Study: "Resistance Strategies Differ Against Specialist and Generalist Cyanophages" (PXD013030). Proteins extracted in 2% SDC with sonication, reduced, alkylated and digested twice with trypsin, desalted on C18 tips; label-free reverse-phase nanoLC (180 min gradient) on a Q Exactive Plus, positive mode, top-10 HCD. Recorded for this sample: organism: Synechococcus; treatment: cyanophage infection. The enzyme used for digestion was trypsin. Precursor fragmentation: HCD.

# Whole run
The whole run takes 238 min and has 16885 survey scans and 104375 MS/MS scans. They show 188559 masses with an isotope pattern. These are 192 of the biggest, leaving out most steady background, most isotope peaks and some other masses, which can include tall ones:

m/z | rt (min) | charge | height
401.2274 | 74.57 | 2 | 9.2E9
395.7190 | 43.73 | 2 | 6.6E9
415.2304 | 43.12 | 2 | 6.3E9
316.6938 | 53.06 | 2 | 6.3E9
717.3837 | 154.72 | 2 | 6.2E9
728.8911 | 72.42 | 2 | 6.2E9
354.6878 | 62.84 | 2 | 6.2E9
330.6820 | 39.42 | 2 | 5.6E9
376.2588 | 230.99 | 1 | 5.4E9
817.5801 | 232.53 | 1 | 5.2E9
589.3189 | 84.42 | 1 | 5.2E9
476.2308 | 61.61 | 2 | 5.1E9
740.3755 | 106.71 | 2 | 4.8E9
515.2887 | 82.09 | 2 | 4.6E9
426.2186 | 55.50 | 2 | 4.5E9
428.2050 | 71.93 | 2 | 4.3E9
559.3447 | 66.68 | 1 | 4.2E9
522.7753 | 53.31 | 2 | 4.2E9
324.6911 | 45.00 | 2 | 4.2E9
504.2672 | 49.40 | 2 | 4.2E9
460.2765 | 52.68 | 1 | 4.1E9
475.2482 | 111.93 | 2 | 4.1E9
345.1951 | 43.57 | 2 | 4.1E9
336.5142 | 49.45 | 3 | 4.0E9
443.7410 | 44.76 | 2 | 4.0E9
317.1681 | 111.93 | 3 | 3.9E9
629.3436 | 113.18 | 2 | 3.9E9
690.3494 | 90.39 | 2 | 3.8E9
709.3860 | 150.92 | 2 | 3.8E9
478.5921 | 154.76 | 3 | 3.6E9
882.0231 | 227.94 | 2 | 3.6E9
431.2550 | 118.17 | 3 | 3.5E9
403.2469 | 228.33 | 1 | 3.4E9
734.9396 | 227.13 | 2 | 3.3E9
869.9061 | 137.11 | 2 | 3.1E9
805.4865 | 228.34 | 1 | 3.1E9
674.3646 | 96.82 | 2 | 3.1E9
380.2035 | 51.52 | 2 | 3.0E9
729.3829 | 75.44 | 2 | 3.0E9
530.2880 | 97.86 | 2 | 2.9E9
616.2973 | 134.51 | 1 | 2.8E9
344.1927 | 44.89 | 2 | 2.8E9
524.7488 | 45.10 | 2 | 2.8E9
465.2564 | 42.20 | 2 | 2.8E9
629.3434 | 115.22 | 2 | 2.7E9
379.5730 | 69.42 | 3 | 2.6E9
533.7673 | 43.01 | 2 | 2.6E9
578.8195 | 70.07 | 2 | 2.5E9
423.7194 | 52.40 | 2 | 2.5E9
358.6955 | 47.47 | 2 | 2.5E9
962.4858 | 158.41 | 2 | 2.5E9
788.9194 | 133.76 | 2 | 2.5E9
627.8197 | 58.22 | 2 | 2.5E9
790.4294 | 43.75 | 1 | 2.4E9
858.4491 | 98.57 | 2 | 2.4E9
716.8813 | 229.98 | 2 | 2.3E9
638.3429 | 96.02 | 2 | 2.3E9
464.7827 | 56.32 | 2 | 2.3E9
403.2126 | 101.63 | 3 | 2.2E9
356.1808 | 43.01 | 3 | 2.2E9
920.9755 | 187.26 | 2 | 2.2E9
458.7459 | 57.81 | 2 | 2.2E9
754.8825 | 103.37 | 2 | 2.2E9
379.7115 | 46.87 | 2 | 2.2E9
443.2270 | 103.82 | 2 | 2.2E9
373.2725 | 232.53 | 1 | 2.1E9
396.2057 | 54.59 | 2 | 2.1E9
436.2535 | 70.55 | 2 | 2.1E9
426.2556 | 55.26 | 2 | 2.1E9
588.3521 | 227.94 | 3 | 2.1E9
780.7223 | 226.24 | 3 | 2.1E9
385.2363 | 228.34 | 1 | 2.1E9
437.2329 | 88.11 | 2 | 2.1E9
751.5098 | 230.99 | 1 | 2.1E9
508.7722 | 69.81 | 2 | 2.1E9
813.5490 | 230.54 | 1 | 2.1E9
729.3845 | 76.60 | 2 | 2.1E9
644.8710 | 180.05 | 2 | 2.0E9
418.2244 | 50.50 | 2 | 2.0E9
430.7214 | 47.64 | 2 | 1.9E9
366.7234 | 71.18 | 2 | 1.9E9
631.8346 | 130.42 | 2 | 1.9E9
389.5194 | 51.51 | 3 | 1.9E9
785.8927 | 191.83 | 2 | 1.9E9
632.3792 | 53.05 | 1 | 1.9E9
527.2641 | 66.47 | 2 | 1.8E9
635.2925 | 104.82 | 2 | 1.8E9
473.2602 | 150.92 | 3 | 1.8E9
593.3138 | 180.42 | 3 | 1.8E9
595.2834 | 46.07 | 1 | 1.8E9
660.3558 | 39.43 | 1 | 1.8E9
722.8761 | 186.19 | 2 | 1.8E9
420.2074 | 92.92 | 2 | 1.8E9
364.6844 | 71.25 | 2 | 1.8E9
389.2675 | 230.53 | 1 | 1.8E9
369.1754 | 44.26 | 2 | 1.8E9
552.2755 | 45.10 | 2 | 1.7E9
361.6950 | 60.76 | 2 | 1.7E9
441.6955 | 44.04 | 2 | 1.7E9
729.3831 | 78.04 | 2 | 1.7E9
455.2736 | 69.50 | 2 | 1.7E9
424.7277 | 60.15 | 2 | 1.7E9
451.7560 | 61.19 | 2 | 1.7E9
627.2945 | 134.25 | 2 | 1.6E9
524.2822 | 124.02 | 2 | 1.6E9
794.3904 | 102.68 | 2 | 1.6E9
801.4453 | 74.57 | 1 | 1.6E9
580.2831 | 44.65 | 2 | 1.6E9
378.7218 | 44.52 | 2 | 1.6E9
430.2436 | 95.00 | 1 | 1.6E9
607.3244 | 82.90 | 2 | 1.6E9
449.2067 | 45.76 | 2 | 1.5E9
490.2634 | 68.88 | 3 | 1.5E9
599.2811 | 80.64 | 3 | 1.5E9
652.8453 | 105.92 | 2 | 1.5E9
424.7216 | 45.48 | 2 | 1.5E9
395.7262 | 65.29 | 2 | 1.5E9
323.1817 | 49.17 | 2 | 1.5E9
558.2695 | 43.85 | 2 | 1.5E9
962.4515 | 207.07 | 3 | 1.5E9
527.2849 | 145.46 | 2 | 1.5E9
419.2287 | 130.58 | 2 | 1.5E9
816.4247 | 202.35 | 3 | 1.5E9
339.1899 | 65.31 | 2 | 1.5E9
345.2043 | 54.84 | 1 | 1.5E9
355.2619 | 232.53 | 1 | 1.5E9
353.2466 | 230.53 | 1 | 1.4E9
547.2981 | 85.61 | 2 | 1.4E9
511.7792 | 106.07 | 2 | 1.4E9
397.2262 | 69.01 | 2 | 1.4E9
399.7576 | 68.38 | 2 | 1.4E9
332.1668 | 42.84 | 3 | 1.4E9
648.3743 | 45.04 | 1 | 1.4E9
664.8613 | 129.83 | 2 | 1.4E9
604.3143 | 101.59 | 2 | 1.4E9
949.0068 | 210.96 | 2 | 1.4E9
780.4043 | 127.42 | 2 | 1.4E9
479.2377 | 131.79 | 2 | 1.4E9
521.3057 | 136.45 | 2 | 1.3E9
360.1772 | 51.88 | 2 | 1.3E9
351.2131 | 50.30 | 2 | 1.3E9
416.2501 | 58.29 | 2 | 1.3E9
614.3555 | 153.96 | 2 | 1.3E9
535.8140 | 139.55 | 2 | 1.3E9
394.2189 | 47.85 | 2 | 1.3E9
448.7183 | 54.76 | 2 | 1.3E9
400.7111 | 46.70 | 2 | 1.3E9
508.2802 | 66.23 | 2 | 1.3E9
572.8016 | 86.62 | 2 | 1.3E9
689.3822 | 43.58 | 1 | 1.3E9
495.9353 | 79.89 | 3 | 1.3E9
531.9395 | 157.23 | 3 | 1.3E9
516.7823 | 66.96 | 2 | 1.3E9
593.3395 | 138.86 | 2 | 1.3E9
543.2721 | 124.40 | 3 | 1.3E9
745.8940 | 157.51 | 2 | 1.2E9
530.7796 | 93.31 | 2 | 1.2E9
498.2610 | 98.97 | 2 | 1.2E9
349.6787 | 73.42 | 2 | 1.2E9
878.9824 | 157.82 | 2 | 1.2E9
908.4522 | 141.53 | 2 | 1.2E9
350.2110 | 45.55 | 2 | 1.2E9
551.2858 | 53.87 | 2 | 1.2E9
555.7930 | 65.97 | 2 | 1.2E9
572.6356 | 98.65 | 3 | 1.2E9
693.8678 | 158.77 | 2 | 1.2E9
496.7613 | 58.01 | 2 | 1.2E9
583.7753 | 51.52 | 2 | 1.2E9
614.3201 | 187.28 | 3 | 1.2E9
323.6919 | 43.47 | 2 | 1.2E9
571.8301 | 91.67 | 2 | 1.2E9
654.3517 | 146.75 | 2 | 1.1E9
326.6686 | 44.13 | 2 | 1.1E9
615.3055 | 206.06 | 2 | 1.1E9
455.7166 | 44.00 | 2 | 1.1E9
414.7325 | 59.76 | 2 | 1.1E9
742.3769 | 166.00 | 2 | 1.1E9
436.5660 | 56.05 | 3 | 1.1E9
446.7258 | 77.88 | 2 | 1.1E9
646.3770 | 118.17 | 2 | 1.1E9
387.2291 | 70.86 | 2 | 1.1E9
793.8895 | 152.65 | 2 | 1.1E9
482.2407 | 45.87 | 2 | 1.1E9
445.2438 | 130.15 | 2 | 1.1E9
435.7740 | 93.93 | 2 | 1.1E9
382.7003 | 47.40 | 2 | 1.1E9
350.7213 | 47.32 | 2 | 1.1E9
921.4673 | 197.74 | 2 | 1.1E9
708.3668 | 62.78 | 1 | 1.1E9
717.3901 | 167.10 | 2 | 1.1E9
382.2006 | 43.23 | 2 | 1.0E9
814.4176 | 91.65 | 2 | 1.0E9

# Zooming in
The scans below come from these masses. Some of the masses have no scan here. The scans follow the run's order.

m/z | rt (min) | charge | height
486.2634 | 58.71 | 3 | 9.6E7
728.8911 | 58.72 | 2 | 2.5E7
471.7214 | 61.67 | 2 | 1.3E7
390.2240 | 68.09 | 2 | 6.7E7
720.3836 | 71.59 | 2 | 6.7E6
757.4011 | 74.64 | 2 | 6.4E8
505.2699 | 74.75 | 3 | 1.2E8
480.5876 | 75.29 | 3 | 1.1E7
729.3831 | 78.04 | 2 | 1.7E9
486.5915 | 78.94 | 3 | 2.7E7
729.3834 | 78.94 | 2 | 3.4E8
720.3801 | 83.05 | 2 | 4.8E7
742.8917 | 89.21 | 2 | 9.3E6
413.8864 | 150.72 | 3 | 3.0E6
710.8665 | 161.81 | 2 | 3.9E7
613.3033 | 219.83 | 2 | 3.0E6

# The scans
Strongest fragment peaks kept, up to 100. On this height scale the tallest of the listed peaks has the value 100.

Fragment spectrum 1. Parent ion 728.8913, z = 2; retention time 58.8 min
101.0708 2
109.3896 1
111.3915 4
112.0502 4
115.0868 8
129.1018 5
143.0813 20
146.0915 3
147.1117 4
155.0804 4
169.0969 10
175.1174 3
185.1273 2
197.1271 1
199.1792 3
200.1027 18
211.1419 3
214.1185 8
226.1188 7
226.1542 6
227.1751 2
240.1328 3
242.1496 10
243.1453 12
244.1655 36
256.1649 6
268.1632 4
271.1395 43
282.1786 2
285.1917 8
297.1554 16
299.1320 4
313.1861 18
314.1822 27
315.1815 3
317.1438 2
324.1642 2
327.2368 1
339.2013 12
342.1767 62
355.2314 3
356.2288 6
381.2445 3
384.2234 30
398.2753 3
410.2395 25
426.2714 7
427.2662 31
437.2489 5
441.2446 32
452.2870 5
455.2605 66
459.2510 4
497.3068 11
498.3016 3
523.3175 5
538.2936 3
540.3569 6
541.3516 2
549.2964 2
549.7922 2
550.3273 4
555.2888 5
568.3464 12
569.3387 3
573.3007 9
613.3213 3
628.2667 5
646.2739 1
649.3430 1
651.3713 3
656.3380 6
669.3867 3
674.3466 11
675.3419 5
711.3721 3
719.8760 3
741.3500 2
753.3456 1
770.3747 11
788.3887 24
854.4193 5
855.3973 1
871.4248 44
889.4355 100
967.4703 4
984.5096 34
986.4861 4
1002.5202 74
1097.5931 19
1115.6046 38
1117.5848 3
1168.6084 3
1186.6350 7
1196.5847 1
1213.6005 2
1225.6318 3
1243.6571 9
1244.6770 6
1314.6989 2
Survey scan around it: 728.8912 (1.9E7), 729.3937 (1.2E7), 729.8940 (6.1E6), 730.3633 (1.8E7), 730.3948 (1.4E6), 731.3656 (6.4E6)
Best candidate: AAAGALITNTNSQPK
Certainty: 0.99
Peak labels: 101.07 -> imm. Q, 115.09 -> a2+, 129.10 -> y1-H2O+, 143.08 -> b2+, 147.11 -> y1+, 185.13 -> int(AL), 199.18 -> int(LI-CO), 200.10 -> int(AAG), 214.12 -> b3+, 226.12 -> int(QP), 226.15 -> y2-H2O+, 227.18 -> int(LI), 242.15 -> int(GAL), 243.15 -> a4+, 244.17 -> y2+, 271.14 -> b4+, 299.13 -> int(TNT-H2O), 313.19 -> int(AGAL), 314.18 -> a5+, 317.14 -> int(TNT), 324.16 -> b5-H2O+, 342.18 -> b5+, 355.23 -> int(GALI), 427.27 -> a6+, 437.25 -> b6-H2O+, 441.24 -> y4-H2O+, 455.26 -> b6+, 459.25 -> y4+, 549.30 -> y10-H2O++, 549.79 -> y10-NH3++, 555.29 -> y5-H2O+, 568.35 -> b7+, 573.30 -> y5+, 649.34 -> y13-NH3++, 656.34 -> y6-H2O+, 669.39 -> b8+, 674.35 -> y6+, 770.37 -> y7-H2O+, 788.39 -> y7+, 871.42 -> y8-H2O+, 889.44 -> y8+, 984.51 -> y9-H2O+, 1002.52 -> y9+, 1097.59 -> y10-H2O+, 1115.60 -> y10+, 1186.64 -> y11+, 1196.58 -> b13-NH3+, 1243.66 -> y12+, 1314.70 -> y13+

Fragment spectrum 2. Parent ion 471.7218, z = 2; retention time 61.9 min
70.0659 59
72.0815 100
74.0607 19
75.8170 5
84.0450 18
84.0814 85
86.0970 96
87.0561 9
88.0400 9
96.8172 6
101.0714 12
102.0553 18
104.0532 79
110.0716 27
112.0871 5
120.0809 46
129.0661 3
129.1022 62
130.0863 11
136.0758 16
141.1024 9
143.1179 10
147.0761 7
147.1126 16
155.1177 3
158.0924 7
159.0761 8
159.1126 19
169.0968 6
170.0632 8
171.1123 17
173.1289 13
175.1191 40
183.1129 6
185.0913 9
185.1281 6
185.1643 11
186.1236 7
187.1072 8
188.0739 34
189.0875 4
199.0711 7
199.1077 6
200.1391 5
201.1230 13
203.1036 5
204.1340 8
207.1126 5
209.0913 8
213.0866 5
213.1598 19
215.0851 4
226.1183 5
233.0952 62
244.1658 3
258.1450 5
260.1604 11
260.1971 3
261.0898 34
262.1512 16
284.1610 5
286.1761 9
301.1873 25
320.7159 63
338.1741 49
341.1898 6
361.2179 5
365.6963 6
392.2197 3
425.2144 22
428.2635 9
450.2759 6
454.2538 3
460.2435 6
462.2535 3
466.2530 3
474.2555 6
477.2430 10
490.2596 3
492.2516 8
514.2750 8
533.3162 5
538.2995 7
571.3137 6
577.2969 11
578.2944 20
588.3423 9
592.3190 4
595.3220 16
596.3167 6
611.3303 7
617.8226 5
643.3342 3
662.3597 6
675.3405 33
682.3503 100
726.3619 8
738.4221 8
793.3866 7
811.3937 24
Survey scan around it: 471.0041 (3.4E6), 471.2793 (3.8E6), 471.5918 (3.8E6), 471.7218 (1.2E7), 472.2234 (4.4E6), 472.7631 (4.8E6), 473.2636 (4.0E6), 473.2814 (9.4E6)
Best candidate: MESGLYSR
Certainty: 0.99
Peak labels: 84.05 -> imm. E-H2O, 86.10 -> imm. L/I, 102.06 -> imm. E, 104.05 -> imm. M, 112.09 -> imm. R-NH3, 136.08 -> imm. Y, 158.09 -> y1-NH3+, 175.12 -> y1+, 233.10 -> a2+, 258.15 -> int(SGL), 261.09 -> b2+, 262.15 -> y2+, 425.21 -> y3+, 538.30 -> y4+, 578.29 -> y5-NH3+, 595.32 -> y5+, 682.35 -> y6+, 793.39 -> y7-H2O+, 811.39 -> y7+

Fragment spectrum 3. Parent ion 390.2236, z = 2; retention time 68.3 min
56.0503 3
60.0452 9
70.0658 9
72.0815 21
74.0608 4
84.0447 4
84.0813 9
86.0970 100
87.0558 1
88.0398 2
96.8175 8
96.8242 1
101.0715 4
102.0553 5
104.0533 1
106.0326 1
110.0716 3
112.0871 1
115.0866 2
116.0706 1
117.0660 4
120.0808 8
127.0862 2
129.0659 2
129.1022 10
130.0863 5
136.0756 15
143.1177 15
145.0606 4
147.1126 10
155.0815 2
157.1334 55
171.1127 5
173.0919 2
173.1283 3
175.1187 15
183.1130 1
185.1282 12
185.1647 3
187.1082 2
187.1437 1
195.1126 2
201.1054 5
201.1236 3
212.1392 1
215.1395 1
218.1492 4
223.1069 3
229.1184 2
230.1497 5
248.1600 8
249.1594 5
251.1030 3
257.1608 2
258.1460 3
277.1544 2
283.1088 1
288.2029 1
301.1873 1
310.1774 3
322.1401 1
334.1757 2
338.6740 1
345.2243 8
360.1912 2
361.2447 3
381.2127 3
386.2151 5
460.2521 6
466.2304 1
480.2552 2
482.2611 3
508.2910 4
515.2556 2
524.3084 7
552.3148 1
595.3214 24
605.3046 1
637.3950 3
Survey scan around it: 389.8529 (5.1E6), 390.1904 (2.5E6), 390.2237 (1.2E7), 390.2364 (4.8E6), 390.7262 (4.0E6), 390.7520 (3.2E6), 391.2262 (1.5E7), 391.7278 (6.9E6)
Best candidate: ALSYAVR
Certainty: 0.85
Peak labels: 60.05 -> imm. S, 72.08 -> imm. V, 86.10 -> imm. L/I, 112.09 -> imm. R-NH3, 136.08 -> imm. Y, 143.12 -> int(AV-CO), 157.13 -> a2+, 171.11 -> int(AV), 173.13 -> int(LS-CO), 175.12 -> y1+, 183.11 -> int(LS-H2O), 185.13 -> b2+, 201.12 -> int(LS), 223.11 -> int(SY-CO), 251.10 -> int(SY), 257.16 -> y2-NH3+, 322.14 -> int(SYA), 334.18 -> int(YAV), 345.22 -> y3+, 508.29 -> y4+, 595.32 -> y5+

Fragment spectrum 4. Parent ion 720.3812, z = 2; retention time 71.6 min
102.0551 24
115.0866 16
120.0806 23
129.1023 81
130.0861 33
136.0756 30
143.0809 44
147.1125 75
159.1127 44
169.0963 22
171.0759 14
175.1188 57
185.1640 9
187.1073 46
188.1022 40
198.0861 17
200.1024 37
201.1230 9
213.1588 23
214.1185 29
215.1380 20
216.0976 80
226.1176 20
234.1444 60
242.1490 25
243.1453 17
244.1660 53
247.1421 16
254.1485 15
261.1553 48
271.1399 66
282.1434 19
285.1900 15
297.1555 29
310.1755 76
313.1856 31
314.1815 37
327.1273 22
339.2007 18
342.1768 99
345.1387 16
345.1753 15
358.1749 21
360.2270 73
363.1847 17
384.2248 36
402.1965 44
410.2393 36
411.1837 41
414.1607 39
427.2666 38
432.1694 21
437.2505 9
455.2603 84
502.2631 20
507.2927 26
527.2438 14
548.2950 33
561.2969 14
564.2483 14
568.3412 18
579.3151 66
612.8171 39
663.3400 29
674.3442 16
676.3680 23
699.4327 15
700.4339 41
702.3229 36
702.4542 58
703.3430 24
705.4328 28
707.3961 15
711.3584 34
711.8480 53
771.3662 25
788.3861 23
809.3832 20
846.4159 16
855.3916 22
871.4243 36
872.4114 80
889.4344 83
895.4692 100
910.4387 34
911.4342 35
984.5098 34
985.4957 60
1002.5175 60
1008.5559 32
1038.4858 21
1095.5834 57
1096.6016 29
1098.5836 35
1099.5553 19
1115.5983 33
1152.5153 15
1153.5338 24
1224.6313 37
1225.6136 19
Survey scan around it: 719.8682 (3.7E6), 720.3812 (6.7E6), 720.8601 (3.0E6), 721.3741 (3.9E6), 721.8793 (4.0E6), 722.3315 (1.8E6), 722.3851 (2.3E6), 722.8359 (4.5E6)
Relative to scan 1, this peptide measures about 17.02 Da lighter. Recurring here: scan 1's b3+, b4+, b5+, b6+, b7+, y1+, y2+ and y6+. Shifted by that mass: that scan's y7+ to 771.37, y8+ to 872.41, y9+ to 985.50, y10+ to 1098.58.
Best candidate: AAAGALITN(-nh3)TNSQPK
Certainty: 0.65
Peak labels: 115.09 -> a2+, 129.10 -> y1-H2O+, 130.09 -> y1-NH3+, 143.08 -> b2+, 147.11 -> y1+, 200.10 -> int(AAG), 214.12 -> b3+, 242.15 -> int(GAL), 243.15 -> a4+, 244.17 -> y2+, 271.14 -> b4+, 313.19 -> int(AGAL), 314.18 -> a5+, 342.18 -> b5+, 414.16 -> int(TN(-nh3)TN), 427.27 -> a6+, 437.25 -> b6-H2O+, 455.26 -> b6+, 568.34 -> b7+, 674.34 -> y6+, 771.37 -> y7+, 855.39 -> y8-NH3+, 872.41 -> y8+, 985.50 -> y9+, 1098.58 -> y10+

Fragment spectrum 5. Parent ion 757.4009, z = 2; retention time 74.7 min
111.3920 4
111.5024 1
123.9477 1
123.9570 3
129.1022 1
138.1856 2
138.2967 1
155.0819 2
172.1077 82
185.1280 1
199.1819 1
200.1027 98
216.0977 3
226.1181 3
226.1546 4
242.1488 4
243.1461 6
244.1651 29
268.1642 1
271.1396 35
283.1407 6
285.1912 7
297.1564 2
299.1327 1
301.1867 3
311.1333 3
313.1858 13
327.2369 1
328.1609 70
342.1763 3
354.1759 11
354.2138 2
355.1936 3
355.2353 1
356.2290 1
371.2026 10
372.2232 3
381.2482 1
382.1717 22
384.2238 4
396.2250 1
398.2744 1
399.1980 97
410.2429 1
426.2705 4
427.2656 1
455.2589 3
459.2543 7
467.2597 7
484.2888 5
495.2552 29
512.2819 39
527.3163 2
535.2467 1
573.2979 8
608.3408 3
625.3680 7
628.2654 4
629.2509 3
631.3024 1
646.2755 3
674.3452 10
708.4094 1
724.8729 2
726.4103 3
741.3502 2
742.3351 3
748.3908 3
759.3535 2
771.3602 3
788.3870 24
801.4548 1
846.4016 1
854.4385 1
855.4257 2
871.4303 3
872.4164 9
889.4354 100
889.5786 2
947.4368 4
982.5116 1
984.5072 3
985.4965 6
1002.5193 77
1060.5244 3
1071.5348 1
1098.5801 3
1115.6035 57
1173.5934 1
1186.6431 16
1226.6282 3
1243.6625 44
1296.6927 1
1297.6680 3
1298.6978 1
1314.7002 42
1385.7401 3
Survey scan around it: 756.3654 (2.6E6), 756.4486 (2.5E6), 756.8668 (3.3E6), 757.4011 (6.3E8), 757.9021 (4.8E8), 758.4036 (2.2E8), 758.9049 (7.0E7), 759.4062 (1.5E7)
Relative to scan 1, this peptide measures about 57.02 Da heavier. Recurring here: that scan's y6+, y7+, y8+, y9+, y10+, y11+, y12+ and y13+. Shifted by that mass: that scan's b2+ to 200.10, b3+ to 271.14, b4+ to 328.16, b5+ to 399.20, b6+ to 512.28.
Best candidate: (cam)-AAAGALITNTNSQPK
Certainty: 0.80
Peak labels: 129.10 -> y1-H2O+, 172.11 -> a2+, 185.13 -> int(AL), 200.10 -> b2+, 216.10 -> int(TN), 226.12 -> int(QP), 226.15 -> y2-H2O+, 242.15 -> int(GAL), 243.15 -> a3+, 244.17 -> y2+, 271.14 -> b3+, 313.19 -> int(AGAL), 328.16 -> b4+, 354.21 -> y3-H2O+, 355.19 -> y3-NH3+, 355.24 -> int(GALI), 371.20 -> a5+, 372.22 -> y3+, 399.20 -> b5+, 459.25 -> y4+, 484.29 -> a6+, 512.28 -> b6+, 573.30 -> y5+, 625.37 -> b7+, 674.35 -> y6+, 708.41 -> b8-H2O+, 726.41 -> b8+, 748.39 -> prec-H2O++, 771.36 -> y7-NH3+, 788.39 -> y7+, 871.43 -> y8-H2O+, 872.42 -> y8-NH3+, 889.44 -> y8+, 984.51 -> y9-H2O+, 985.50 -> y9-NH3+, 1002.52 -> y9+, 1098.58 -> y10-NH3+, 1115.60 -> y10+, 1186.64 -> y11+, 1226.63 -> y12-NH3+, 1243.66 -> y12+, 1296.69 -> y13-H2O+, 1297.67 -> y13-NH3+, 1314.70 -> y13+, 1385.74 -> y14+

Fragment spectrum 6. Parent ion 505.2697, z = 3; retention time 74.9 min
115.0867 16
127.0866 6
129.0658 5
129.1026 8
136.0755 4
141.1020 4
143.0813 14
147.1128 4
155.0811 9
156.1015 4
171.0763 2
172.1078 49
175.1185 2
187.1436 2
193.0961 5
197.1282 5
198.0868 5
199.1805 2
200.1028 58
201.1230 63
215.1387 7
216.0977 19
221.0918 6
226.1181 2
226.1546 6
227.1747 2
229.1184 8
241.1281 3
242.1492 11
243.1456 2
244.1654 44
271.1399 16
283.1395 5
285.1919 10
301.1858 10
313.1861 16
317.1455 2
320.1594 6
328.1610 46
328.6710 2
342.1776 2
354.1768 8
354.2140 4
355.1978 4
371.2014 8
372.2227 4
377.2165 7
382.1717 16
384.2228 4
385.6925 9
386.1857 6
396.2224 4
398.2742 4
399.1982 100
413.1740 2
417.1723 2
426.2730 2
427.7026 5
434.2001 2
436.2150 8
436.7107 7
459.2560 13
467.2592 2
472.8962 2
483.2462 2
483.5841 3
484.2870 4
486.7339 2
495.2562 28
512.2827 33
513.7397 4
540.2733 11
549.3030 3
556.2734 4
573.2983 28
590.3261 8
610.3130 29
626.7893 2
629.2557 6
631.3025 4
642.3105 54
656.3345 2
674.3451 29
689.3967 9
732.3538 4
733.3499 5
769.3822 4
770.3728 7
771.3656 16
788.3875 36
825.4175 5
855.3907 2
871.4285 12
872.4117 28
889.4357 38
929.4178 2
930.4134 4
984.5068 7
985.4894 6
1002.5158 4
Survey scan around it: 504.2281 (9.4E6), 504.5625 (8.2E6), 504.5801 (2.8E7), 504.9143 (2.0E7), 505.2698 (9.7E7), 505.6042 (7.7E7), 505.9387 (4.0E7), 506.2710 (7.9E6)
Compared with scan 1, the neutral mass is about 57.02 Da heavier. Recurring here: scan 1's y1+, y2+, y4+, y5+, y6+, y7+, y8+ and y9+. Shifted by that mass: scan 1's b2+ to 200.10, b3+ to 271.14, b4+ to 328.16, b5+ to 399.20, b6+ to 512.28.
Best candidate: (cam)-AAAGALITNTNSQPK
Certainty: 0.90
Peak labels: 115.09 -> int(AA-CO), 129.07 -> b1+, 129.10 -> y1-H2O+, 143.08 -> int(AA), 147.11 -> y1+, 172.11 -> a2+, 187.14 -> int(IT-CO), 197.13 -> int(IT-H2O), 198.09 -> int(TN-H2O), 199.18 -> int(LI-CO), 200.10 -> b2+, 215.14 -> int(IT), 216.10 -> int(TN), 226.12 -> int(QP), 226.15 -> y2-H2O+, 227.17 -> int(LI), 242.15 -> int(GAL), 243.15 -> a3+, 244.17 -> y2+, 271.14 -> b3+, 313.19 -> int(AGAL), 317.15 -> int(TNT), 328.16 -> b4+, 328.67 -> y6-H2O++, 354.21 -> y3-H2O+, 355.20 -> y3-NH3+, 371.20 -> a5+, 372.22 -> y3+, 385.69 -> y7-H2O++, 386.19 -> y7-NH3++, 399.20 -> b5+, 417.17 -> int(NTNS), 436.22 -> y8-H2O++, 436.71 -> y8-NH3++, 459.26 -> y4+, 484.29 -> a6+, 512.28 -> b6+, 549.30 -> y10-H2O++, 556.27 -> y5-NH3+, 573.30 -> y5+, 656.33 -> y6-H2O+, 674.35 -> y6+, 770.37 -> y7-H2O+, 771.37 -> y7-NH3+, 788.39 -> y7+, 871.43 -> y8-H2O+, 872.41 -> y8-NH3+, 889.44 -> y8+, 984.51 -> y9-H2O+, 985.49 -> y9-NH3+, 1002.52 -> y9+

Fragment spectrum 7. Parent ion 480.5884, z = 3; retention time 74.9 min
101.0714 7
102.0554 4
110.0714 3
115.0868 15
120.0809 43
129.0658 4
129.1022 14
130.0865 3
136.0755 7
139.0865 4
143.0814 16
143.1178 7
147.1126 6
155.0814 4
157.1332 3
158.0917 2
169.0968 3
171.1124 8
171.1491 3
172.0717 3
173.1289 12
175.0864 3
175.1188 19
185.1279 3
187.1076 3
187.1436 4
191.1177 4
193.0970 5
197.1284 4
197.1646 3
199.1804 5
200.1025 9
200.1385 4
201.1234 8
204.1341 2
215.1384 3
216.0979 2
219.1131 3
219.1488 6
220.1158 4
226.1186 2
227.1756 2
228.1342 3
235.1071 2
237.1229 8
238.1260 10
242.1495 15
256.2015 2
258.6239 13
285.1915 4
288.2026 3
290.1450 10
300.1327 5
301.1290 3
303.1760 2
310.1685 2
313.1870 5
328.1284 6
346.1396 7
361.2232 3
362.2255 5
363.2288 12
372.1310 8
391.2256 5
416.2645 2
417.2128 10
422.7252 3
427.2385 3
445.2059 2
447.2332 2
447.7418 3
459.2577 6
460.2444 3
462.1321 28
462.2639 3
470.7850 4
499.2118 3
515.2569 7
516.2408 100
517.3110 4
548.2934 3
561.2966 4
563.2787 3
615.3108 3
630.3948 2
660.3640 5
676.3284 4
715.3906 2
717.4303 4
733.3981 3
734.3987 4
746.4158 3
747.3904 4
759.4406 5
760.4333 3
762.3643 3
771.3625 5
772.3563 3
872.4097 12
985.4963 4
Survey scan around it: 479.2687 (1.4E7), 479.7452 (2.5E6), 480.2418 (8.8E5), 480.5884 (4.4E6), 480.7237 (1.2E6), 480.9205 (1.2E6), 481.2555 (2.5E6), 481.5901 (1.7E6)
Best candidate: AAAGALITN(-nh3)TNSQPK
Certainty: 0.20
Next best: AAAGALITNTN(-nh3)SQPK 0.20
Peak labels, assuming the first: 101.07 -> imm. Q, 115.09 -> a2+, 129.10 -> y1-H2O+, 130.09 -> y1-NH3+, 143.08 -> b2+, 147.11 -> y1+, 459.26 -> y4+, 771.36 -> y7+, 872.41 -> y8+, 985.50 -> y9+

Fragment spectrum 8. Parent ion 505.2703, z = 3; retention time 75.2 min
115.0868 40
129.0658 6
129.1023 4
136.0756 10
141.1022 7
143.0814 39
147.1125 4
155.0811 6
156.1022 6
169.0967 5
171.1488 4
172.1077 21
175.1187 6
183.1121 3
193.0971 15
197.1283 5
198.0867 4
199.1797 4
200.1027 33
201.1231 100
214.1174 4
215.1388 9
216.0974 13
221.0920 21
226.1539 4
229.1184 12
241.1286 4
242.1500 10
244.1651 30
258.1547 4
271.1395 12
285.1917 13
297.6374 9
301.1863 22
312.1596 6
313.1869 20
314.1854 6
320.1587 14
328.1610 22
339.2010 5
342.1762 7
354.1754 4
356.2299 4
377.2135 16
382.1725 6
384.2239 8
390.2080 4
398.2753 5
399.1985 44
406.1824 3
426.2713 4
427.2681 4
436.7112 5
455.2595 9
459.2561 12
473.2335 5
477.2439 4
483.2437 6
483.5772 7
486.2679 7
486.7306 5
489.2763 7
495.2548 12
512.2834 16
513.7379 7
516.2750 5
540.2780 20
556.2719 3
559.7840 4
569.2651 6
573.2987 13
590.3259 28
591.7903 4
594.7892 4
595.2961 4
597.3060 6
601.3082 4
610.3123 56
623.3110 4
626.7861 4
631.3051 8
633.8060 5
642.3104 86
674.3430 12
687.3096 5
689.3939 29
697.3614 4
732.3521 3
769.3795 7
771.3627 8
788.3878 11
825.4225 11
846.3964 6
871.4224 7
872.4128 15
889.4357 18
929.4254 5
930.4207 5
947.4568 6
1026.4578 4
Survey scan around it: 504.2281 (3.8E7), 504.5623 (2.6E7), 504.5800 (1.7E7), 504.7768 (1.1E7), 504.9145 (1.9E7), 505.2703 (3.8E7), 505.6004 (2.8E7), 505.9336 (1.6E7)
Same precursor as scan 6 and at about the same time. Recurring here: scan 6's b6+, y1+, y2+, y4+, y5+, y6+, y7+ and y8+.
Best candidate: (cam)-AAAGALITNTNSQPK
Certainty: 0.85
Peak labels: 129.07 -> b1+, 129.10 -> y1-H2O+, 147.11 -> y1+, 172.11 -> a2+, 200.10 -> b2+, 226.15 -> y2-H2O+, 242.15 -> int(GAL), 244.17 -> y2+, 271.14 -> b3+, 313.19 -> int(AGAL), 328.16 -> b4+, 399.20 -> b5+, 436.71 -> y8-NH3++, 459.26 -> y4+, 512.28 -> b6+, 556.27 -> y5-NH3+, 573.30 -> y5+, 674.34 -> y6+, 771.36 -> y7-NH3+, 788.39 -> y7+, 871.42 -> y8-H2O+, 872.41 -> y8-NH3+, 889.44 -> y8+

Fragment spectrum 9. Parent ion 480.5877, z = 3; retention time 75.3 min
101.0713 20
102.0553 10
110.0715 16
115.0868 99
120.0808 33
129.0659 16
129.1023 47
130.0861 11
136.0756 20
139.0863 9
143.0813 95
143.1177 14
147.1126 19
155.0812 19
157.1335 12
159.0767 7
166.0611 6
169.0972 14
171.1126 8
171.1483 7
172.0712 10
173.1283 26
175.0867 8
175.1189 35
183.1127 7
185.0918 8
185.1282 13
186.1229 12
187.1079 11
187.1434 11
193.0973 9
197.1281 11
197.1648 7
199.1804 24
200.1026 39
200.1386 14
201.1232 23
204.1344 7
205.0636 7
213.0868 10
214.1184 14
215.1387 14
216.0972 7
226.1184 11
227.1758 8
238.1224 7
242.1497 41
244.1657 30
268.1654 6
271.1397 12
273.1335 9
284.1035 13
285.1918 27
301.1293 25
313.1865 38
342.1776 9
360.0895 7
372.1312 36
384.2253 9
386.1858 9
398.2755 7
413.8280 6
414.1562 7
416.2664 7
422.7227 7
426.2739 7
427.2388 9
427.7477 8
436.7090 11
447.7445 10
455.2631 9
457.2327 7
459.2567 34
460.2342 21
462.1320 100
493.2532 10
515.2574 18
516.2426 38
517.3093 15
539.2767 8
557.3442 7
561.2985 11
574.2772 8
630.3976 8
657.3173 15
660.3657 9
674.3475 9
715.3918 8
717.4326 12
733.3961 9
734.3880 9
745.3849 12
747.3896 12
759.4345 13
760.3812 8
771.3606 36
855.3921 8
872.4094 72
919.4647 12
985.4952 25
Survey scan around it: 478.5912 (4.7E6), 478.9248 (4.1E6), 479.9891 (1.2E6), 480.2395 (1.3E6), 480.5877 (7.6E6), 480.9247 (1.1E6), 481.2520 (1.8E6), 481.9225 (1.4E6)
Best candidate: AAAGALITN(-nh3)TNSQPK
Certainty: 0.50
Next best: AAAGALITNTN(-nh3)SQPK 0.25
Peak labels, assuming the first: 101.07 -> imm. Q, 115.09 -> a2+, 129.10 -> y1-H2O+, 130.09 -> y1-NH3+, 143.08 -> b2+, 147.11 -> y1+, 186.12 -> a3+, 200.10 -> int(AAG), 214.12 -> b3+, 242.15 -> int(GAL), 244.17 -> y2+, 271.14 -> b4+, 313.19 -> int(AGAL), 342.18 -> b5+, 386.19 -> y7++, 436.71 -> y8++, 455.26 -> b6+, 459.26 -> y4+, 493.25 -> y9++, 657.32 -> y6-NH3+, 674.35 -> y6+, 771.36 -> y7+, 855.39 -> y8-NH3+, 872.41 -> y8+, 985.50 -> y9+

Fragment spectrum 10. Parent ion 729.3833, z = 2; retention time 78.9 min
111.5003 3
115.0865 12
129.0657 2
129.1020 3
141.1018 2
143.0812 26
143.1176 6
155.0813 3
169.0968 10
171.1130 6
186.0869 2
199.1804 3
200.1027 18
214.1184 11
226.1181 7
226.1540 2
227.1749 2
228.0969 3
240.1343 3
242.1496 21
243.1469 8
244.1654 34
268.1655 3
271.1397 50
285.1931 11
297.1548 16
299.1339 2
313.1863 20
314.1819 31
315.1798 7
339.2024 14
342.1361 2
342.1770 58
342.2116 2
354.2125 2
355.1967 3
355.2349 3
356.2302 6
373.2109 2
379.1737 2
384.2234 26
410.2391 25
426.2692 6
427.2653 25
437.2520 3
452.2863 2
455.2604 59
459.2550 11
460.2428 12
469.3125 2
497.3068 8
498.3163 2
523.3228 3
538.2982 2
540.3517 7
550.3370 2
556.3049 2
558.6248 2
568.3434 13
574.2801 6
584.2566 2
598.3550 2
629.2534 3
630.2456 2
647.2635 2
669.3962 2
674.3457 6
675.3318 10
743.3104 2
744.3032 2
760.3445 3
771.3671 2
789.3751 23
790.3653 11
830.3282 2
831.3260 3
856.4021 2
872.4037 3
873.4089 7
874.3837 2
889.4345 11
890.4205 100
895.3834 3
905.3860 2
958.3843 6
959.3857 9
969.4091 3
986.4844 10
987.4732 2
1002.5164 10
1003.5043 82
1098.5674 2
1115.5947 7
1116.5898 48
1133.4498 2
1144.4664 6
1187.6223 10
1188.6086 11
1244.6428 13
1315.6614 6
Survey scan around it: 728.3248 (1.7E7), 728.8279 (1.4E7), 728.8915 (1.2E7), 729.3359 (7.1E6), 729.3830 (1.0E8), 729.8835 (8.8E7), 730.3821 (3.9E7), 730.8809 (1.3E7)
Against scan 1, this peptide measures about 0.98 Da heavier. Shared peaks include scan 1's b3+, b4+, b5+, b6+, b7+, b8+, y2+ and y4+. Shifted by that mass: that scan's y5+ to 574.28, y6+ to 675.33, y7+ to 789.38, y8+ to 890.42, y9+ to 1003.50.
Best candidate: AAAGALITNTN(deam)SQPK
Certainty: 0.70
Next best: AAAGALITNTNSQ(deam)PK 0.20
Peak labels, assuming the first: 115.09 -> a2+, 129.07 -> int(AG), 129.10 -> y1-H2O+, 143.08 -> b2+, 199.18 -> int(LI-CO), 200.10 -> int(AAG), 214.12 -> b3+, 226.12 -> int(QP), 226.15 -> y2-H2O+, 227.17 -> int(LI), 242.15 -> int(GAL), 243.15 -> a4+, 244.17 -> y2+, 271.14 -> b4+, 313.19 -> int(AGAL), 314.18 -> a5+, 342.18 -> b5+, 354.21 -> y3-H2O+, 355.20 -> y3-NH3+, 355.23 -> int(GALI), 427.27 -> a6+, 437.25 -> b6-H2O+, 455.26 -> b6+, 459.26 -> y4+, 540.35 -> a7+, 550.34 -> b7-H2O+, 568.34 -> b7+, 574.28 -> y5+, 669.40 -> b8+, 675.33 -> y6+, 771.37 -> y7-H2O+, 789.38 -> y7+, 872.40 -> y8-H2O+, 890.42 -> y8+, 986.48 -> y9-NH3+, 1003.50 -> y9+, 1098.57 -> y10-H2O+, 1116.59 -> y10+, 1187.62 -> y11+, 1244.64 -> y12+

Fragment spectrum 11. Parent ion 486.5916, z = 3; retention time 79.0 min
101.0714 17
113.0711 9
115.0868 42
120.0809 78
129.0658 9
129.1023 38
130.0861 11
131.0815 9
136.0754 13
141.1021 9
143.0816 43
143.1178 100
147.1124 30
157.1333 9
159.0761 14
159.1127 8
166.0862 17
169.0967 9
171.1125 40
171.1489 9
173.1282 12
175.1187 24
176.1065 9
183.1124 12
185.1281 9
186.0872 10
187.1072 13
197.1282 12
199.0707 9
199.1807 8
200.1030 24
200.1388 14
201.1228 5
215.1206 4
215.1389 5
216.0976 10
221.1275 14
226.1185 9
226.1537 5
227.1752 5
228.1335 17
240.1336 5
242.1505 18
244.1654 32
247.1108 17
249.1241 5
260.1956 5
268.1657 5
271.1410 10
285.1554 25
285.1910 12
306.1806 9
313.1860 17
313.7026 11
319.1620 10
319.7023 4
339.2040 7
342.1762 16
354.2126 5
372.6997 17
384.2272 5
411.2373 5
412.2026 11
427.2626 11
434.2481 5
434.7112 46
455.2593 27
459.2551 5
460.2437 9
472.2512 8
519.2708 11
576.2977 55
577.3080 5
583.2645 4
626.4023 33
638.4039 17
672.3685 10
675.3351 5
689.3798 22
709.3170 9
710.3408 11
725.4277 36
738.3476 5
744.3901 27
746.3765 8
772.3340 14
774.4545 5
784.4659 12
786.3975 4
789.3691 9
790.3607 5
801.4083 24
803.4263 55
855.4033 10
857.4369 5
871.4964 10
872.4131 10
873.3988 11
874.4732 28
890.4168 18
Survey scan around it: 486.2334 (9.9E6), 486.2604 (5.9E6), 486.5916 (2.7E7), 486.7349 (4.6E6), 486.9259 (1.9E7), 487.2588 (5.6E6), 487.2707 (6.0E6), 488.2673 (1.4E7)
Compared with scan 1, the neutral mass is about 0.98 Da heavier. Shared peaks include that scan's b2+, b4+, b5+, b6+, y1+, y2+ and y4+. Shifted by that mass: that scan's y6+ to 675.34, y7+ to 789.37, y8+ to 890.42.
Best candidate: AAAGALITNTN(deam)SQPK
Certainty: 0.90
Next best: AAAGALITN(deam)TNSQPK 0.05
Peak labels, assuming the first: 101.07 -> imm. Q, 115.09 -> a2+, 129.10 -> y1-H2O+, 130.09 -> y1-NH3+, 143.08 -> b2+, 147.11 -> y1+, 221.13 -> y4-H2O++, 226.15 -> y2-H2O+, 244.17 -> y2+, 271.14 -> b4+, 342.18 -> b5+, 354.21 -> y3-H2O+, 427.26 -> a6+, 455.26 -> b6+, 459.26 -> y4+, 675.34 -> y6+, 772.33 -> y7-NH3+, 789.37 -> y7+, 872.41 -> y8-H2O+, 873.40 -> y8-NH3+, 890.42 -> y8+

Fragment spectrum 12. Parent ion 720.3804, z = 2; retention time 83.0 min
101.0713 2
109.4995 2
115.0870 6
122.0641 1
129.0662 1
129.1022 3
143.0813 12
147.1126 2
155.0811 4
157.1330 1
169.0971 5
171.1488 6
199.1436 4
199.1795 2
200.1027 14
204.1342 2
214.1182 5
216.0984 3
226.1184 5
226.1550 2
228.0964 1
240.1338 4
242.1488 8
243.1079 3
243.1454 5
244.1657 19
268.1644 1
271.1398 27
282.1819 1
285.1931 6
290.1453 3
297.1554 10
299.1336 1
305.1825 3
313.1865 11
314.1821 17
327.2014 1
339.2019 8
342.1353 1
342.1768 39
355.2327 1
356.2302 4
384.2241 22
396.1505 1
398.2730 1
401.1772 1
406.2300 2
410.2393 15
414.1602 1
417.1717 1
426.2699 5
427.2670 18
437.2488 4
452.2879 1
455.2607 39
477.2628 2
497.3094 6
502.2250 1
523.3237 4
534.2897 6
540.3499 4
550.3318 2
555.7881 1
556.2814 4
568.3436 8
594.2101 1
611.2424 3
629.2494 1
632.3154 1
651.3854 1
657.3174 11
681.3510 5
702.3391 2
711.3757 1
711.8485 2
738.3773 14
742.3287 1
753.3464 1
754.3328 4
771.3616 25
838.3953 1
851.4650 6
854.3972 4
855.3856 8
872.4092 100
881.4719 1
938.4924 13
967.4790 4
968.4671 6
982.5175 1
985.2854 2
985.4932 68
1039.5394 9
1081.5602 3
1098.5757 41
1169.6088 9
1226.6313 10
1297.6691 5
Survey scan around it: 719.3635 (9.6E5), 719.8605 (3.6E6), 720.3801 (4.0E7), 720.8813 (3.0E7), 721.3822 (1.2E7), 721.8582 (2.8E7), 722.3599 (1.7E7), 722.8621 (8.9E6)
Against scan 1, this peptide measures about 17.02 Da lighter. Recurring here: that scan's b2+, b3+, b4+, b5+, b6+, b7+, y1+ and y2+. Moved by the same mass: that scan's y6+ to 657.32, y7+ to 771.36, y8+ to 872.41, y9+ to 985.49, y10+ to 1098.58.
Best candidate: AAAGALITNTN(-nh3)SQPK
Certainty: 0.60
Next best: AAAGALITNTNSQ(-nh3)PK 0.15
Peak labels, assuming the first: 101.07 -> imm. Q, 115.09 -> a2+, 129.07 -> int(AG), 129.10 -> y1-H2O+, 143.08 -> b2+, 147.11 -> y1+, 200.10 -> int(AAG), 214.12 -> b3+, 216.10 -> int(TN), 226.12 -> int(QP), 226.16 -> y2-H2O+, 242.15 -> int(GAL), 243.15 -> a4+, 244.17 -> y2+, 271.14 -> b4+, 313.19 -> int(AGAL), 314.18 -> a5+, 342.18 -> b5+, 355.23 -> int(GALI), 414.16 -> int(TNTN(-nh3)), 427.27 -> a6+, 437.25 -> b6-H2O+, 455.26 -> b6+, 540.35 -> a7+, 550.33 -> b7-H2O+, 568.34 -> b7+, 651.39 -> b8-H2O+, 657.32 -> y6+, 711.38 -> prec-H2O++, 753.35 -> y7-H2O+, 754.33 -> y7-NH3+, 771.36 -> y7+, 854.40 -> y8-H2O+, 855.39 -> y8-NH3+, 872.41 -> y8+, 967.48 -> y9-H2O+, 968.47 -> y9-NH3+, 985.49 -> y9+, 1081.56 -> y10-NH3+, 1098.58 -> y10+, 1169.61 -> y11+, 1226.63 -> y12+, 1297.67 -> y13+

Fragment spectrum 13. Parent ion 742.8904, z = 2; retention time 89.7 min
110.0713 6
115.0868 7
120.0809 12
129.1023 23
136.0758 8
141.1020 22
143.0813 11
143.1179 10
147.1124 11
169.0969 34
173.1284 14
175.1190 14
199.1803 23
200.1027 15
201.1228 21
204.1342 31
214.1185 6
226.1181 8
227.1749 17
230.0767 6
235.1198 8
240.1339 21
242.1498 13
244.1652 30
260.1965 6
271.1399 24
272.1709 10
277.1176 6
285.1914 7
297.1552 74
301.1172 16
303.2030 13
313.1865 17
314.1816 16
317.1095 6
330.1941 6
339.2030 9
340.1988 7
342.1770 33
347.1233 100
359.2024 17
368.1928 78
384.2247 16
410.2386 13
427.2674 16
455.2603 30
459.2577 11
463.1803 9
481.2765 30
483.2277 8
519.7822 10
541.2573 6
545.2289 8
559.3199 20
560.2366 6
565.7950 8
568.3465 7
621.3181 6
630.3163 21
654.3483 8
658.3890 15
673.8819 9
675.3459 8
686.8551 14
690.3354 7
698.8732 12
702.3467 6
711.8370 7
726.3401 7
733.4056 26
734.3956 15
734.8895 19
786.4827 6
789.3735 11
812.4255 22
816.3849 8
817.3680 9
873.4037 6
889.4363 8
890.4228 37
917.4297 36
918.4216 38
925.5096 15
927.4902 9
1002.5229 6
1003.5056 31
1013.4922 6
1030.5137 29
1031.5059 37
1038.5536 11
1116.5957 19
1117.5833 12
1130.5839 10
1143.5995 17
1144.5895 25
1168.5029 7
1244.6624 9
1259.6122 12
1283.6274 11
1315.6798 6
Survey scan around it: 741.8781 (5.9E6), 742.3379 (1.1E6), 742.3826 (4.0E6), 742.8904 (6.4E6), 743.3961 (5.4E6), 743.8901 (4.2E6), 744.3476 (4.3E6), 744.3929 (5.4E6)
Against scan 1, the neutral mass is about 28.00 Da heavier. The peaks in common include scan 1's b3+, b4+, b5+, b6+, b7+, y1+, y2+ and y4+. Shifted by that mass: that scan's y6+ to 702.35, y7+ to 816.38, y8+ to 917.43, y9+ to 1030.51, y10+ to 1143.60.
Best candidate: AAAGALITNT(fo)NSQPK
Certainty: 0.75
Next best: AAAGALITNTNS(fo)QPK 0.10
Peak labels, assuming the first: 115.09 -> a2+, 129.10 -> y1-H2O+, 143.08 -> b2+, 147.11 -> y1+, 214.12 -> b3+, 244.17 -> y2+, 271.14 -> b4+, 314.18 -> a5+, 342.18 -> b5+, 427.27 -> a6+, 455.26 -> b6+, 459.26 -> y4+, 568.35 -> b7+, 702.35 -> y6+, 816.38 -> y7+, 917.43 -> y8+, 1013.49 -> y9-NH3+, 1030.51 -> y9+, 1143.60 -> y10+

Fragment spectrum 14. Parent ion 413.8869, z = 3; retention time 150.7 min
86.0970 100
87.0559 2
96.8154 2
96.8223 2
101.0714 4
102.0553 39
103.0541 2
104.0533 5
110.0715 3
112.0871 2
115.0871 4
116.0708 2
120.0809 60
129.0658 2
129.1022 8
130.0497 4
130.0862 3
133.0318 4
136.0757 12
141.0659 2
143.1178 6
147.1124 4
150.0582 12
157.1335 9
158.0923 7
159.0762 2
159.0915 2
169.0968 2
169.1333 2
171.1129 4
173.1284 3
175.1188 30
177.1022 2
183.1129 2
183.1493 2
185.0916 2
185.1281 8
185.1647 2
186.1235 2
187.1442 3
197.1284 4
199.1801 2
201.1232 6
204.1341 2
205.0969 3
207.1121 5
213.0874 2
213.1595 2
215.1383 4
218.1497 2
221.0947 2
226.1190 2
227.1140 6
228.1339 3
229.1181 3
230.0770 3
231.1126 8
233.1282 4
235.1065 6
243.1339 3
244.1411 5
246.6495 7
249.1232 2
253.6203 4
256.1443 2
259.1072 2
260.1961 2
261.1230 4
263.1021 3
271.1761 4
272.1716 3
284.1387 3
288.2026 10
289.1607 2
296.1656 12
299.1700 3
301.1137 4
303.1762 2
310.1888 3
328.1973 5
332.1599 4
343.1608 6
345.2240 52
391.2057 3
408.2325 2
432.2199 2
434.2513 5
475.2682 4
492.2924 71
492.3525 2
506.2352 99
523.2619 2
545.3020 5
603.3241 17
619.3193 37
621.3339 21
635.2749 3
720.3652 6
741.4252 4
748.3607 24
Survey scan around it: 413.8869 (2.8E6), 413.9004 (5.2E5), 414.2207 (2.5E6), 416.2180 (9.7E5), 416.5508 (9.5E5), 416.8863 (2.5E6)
Best candidate: SRFDIEFGLR
Certainty: 0.99
Peak labels: 86.10 -> imm. L/I, 102.06 -> imm. E, 112.09 -> imm. R-NH3, 120.08 -> imm. F, 143.12 -> int(GL-CO), 158.09 -> y1-NH3+, 171.11 -> int(GL), 175.12 -> y1+, 177.10 -> int(FG-CO), 201.12 -> int(DI-CO), 205.10 -> int(FG), 215.14 -> int(IE-CO), 227.11 -> b2-NH3+, 229.12 -> int(DI), 235.11 -> int(FD-CO), 243.13 -> int(IE), 244.14 -> b2+, 246.65 -> y4++, 253.62 -> b4++, 263.10 -> int(FD), 271.18 -> y2-NH3+, 288.20 -> y2+, 328.20 -> y3-NH3+, 345.22 -> y3+, 391.21 -> b3+, 475.27 -> y4-NH3+, 492.29 -> y4+, 506.24 -> b4+, 603.32 -> y5-H2O+, 619.32 -> b5+, 621.33 -> y5+, 720.37 -> a6+, 748.36 -> b6+

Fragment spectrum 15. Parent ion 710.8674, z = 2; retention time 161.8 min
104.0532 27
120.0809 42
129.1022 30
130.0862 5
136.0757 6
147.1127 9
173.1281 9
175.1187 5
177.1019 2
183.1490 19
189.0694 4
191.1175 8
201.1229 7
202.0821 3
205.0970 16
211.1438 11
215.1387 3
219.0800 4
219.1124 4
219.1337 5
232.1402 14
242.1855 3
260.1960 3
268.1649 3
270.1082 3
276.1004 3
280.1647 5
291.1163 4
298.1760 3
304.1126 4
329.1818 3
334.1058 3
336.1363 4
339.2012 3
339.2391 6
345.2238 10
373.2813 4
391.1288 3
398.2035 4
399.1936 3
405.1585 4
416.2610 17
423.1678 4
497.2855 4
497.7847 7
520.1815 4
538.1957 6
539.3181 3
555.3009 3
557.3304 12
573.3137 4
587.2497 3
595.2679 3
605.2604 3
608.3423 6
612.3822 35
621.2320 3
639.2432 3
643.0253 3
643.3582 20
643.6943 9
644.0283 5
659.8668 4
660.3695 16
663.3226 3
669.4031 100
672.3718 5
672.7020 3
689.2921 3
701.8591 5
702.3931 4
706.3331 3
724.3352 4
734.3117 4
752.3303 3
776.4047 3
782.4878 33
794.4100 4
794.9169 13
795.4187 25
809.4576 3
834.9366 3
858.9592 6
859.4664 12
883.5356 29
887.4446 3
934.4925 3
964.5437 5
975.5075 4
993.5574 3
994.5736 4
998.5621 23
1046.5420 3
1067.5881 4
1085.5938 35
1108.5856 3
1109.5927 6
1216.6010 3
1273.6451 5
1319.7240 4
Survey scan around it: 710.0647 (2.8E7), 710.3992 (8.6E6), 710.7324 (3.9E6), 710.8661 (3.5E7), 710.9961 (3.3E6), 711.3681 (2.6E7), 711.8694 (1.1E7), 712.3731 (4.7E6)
Best candidate: FGMSDTLGPVALGR
Certainty: 0.99
Peak labels: 104.05 -> imm. M, 120.08 -> imm. F, 175.12 -> y1+, 177.10 -> a2+, 189.07 -> int(GM), 205.10 -> b2+, 215.14 -> int(TL), 219.08 -> int(MS), 232.14 -> y2+, 268.16 -> int(LGP), 276.10 -> int(GMS), 304.11 -> int(SDT), 334.11 -> int(MSD), 336.14 -> b3+, 345.22 -> y3+, 391.13 -> int(GMSD), 405.16 -> b4-H2O+, 416.26 -> y4+, 423.17 -> b4+, 520.18 -> b5-H2O+, 538.20 -> b5+, 612.38 -> y6+, 621.23 -> b6-H2O+, 639.24 -> b6+, 669.40 -> y7+, 701.86 -> prec-H2O++, 724.34 -> a7+, 734.31 -> b7-H2O+, 752.33 -> b7+, 782.49 -> y8+, 883.54 -> y9+, 998.56 -> y10+, 1067.59 -> y11-H2O+, 1085.59 -> y11+, 1273.65 -> y13+
Likely interfering peptide: LSPIKPGDPIDYKDVDLLK, 3+, precursor 709.40. Ions: 147.11 -> y1+, 201.12 -> b2+, 260.20 -> y2+, 298.18 -> b3+, 373.28 -> y3+, 993.56 -> y8+, 1108.59 -> y9+

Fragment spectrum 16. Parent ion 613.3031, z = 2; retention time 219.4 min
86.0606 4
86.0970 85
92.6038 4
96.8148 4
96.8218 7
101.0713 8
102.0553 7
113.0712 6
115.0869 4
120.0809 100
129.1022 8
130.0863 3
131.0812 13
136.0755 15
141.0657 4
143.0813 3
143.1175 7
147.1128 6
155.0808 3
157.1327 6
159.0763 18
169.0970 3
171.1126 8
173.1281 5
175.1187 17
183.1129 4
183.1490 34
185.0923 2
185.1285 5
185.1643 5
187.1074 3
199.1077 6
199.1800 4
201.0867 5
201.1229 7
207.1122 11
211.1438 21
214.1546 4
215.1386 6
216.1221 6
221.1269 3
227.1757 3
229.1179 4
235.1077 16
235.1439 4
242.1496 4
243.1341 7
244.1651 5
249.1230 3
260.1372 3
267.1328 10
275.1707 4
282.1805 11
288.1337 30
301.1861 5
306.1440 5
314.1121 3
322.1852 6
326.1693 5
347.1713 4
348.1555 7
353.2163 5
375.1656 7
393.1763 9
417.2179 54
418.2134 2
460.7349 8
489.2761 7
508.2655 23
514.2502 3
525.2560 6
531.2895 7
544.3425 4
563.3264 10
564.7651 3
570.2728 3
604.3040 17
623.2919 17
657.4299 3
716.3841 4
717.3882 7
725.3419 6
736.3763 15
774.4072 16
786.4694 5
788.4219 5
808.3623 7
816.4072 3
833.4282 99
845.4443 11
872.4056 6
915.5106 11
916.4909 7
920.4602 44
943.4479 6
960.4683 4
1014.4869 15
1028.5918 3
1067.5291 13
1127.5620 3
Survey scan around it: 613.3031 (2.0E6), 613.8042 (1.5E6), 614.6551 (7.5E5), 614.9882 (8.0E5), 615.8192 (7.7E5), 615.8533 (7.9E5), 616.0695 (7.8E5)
Best candidate: GTFSPLDWFR
Certainty: 0.99
Peak labels: 86.10 -> imm. L/I, 120.08 -> imm. F, 131.08 -> a2+, 141.07 -> b2-H2O+, 159.08 -> b2+, 175.12 -> y1+, 183.15 -> int(PL-CO), 185.09 -> int(SP), 201.12 -> int(LD-CO), 207.11 -> int(FS-CO), 211.14 -> int(PL), 221.13 -> int(TF-CO), 229.12 -> int(LD), 235.11 -> int(FS), 249.12 -> int(TF), 288.13 -> b3-H2O+, 306.14 -> b3+, 322.19 -> y2+, 326.17 -> int(PLD), 375.17 -> b4-H2O+, 393.18 -> b4+, 417.22 -> y6++, 460.73 -> y7++, 508.27 -> y3+, 623.29 -> y4+, 736.38 -> y5+, 816.41 -> y6-NH3+, 833.43 -> y6+, 920.46 -> y7+, 1067.53 -> y8+

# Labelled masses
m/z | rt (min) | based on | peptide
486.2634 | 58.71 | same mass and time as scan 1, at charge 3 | AAAGALITNTNSQPK
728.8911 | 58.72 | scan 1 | AAAGALITNTNSQPK
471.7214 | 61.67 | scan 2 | MESGLYSR
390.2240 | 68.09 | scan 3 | ALSYAVR
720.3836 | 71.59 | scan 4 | AAAGALITN(-nh3)TNSQPK (uncertain)
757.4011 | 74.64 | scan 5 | (cam)-AAAGALITNTNSQPK (uncertain)
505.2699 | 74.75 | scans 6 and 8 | (cam)-AAAGALITNTNSQPK
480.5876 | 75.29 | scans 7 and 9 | AAAGALITN(-nh3)TNSQPK (only a guess)
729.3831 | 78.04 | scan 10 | AAAGALITNTN(deam)SQPK (site uncertain)
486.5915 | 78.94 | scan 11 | AAAGALITNTN(deam)SQPK (site uncertain)
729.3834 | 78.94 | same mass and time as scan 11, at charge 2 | AAAGALITNTN(deam)SQPK (site uncertain)
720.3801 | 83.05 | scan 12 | AAAGALITNTN(-nh3)SQPK (uncertain)
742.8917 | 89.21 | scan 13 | AAAGALITNT(fo)NSQPK (site uncertain)
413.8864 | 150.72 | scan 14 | SRFDIEFGLR
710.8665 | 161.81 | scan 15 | FGMSDTLGPVALGR
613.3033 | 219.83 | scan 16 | GTFSPLDWFR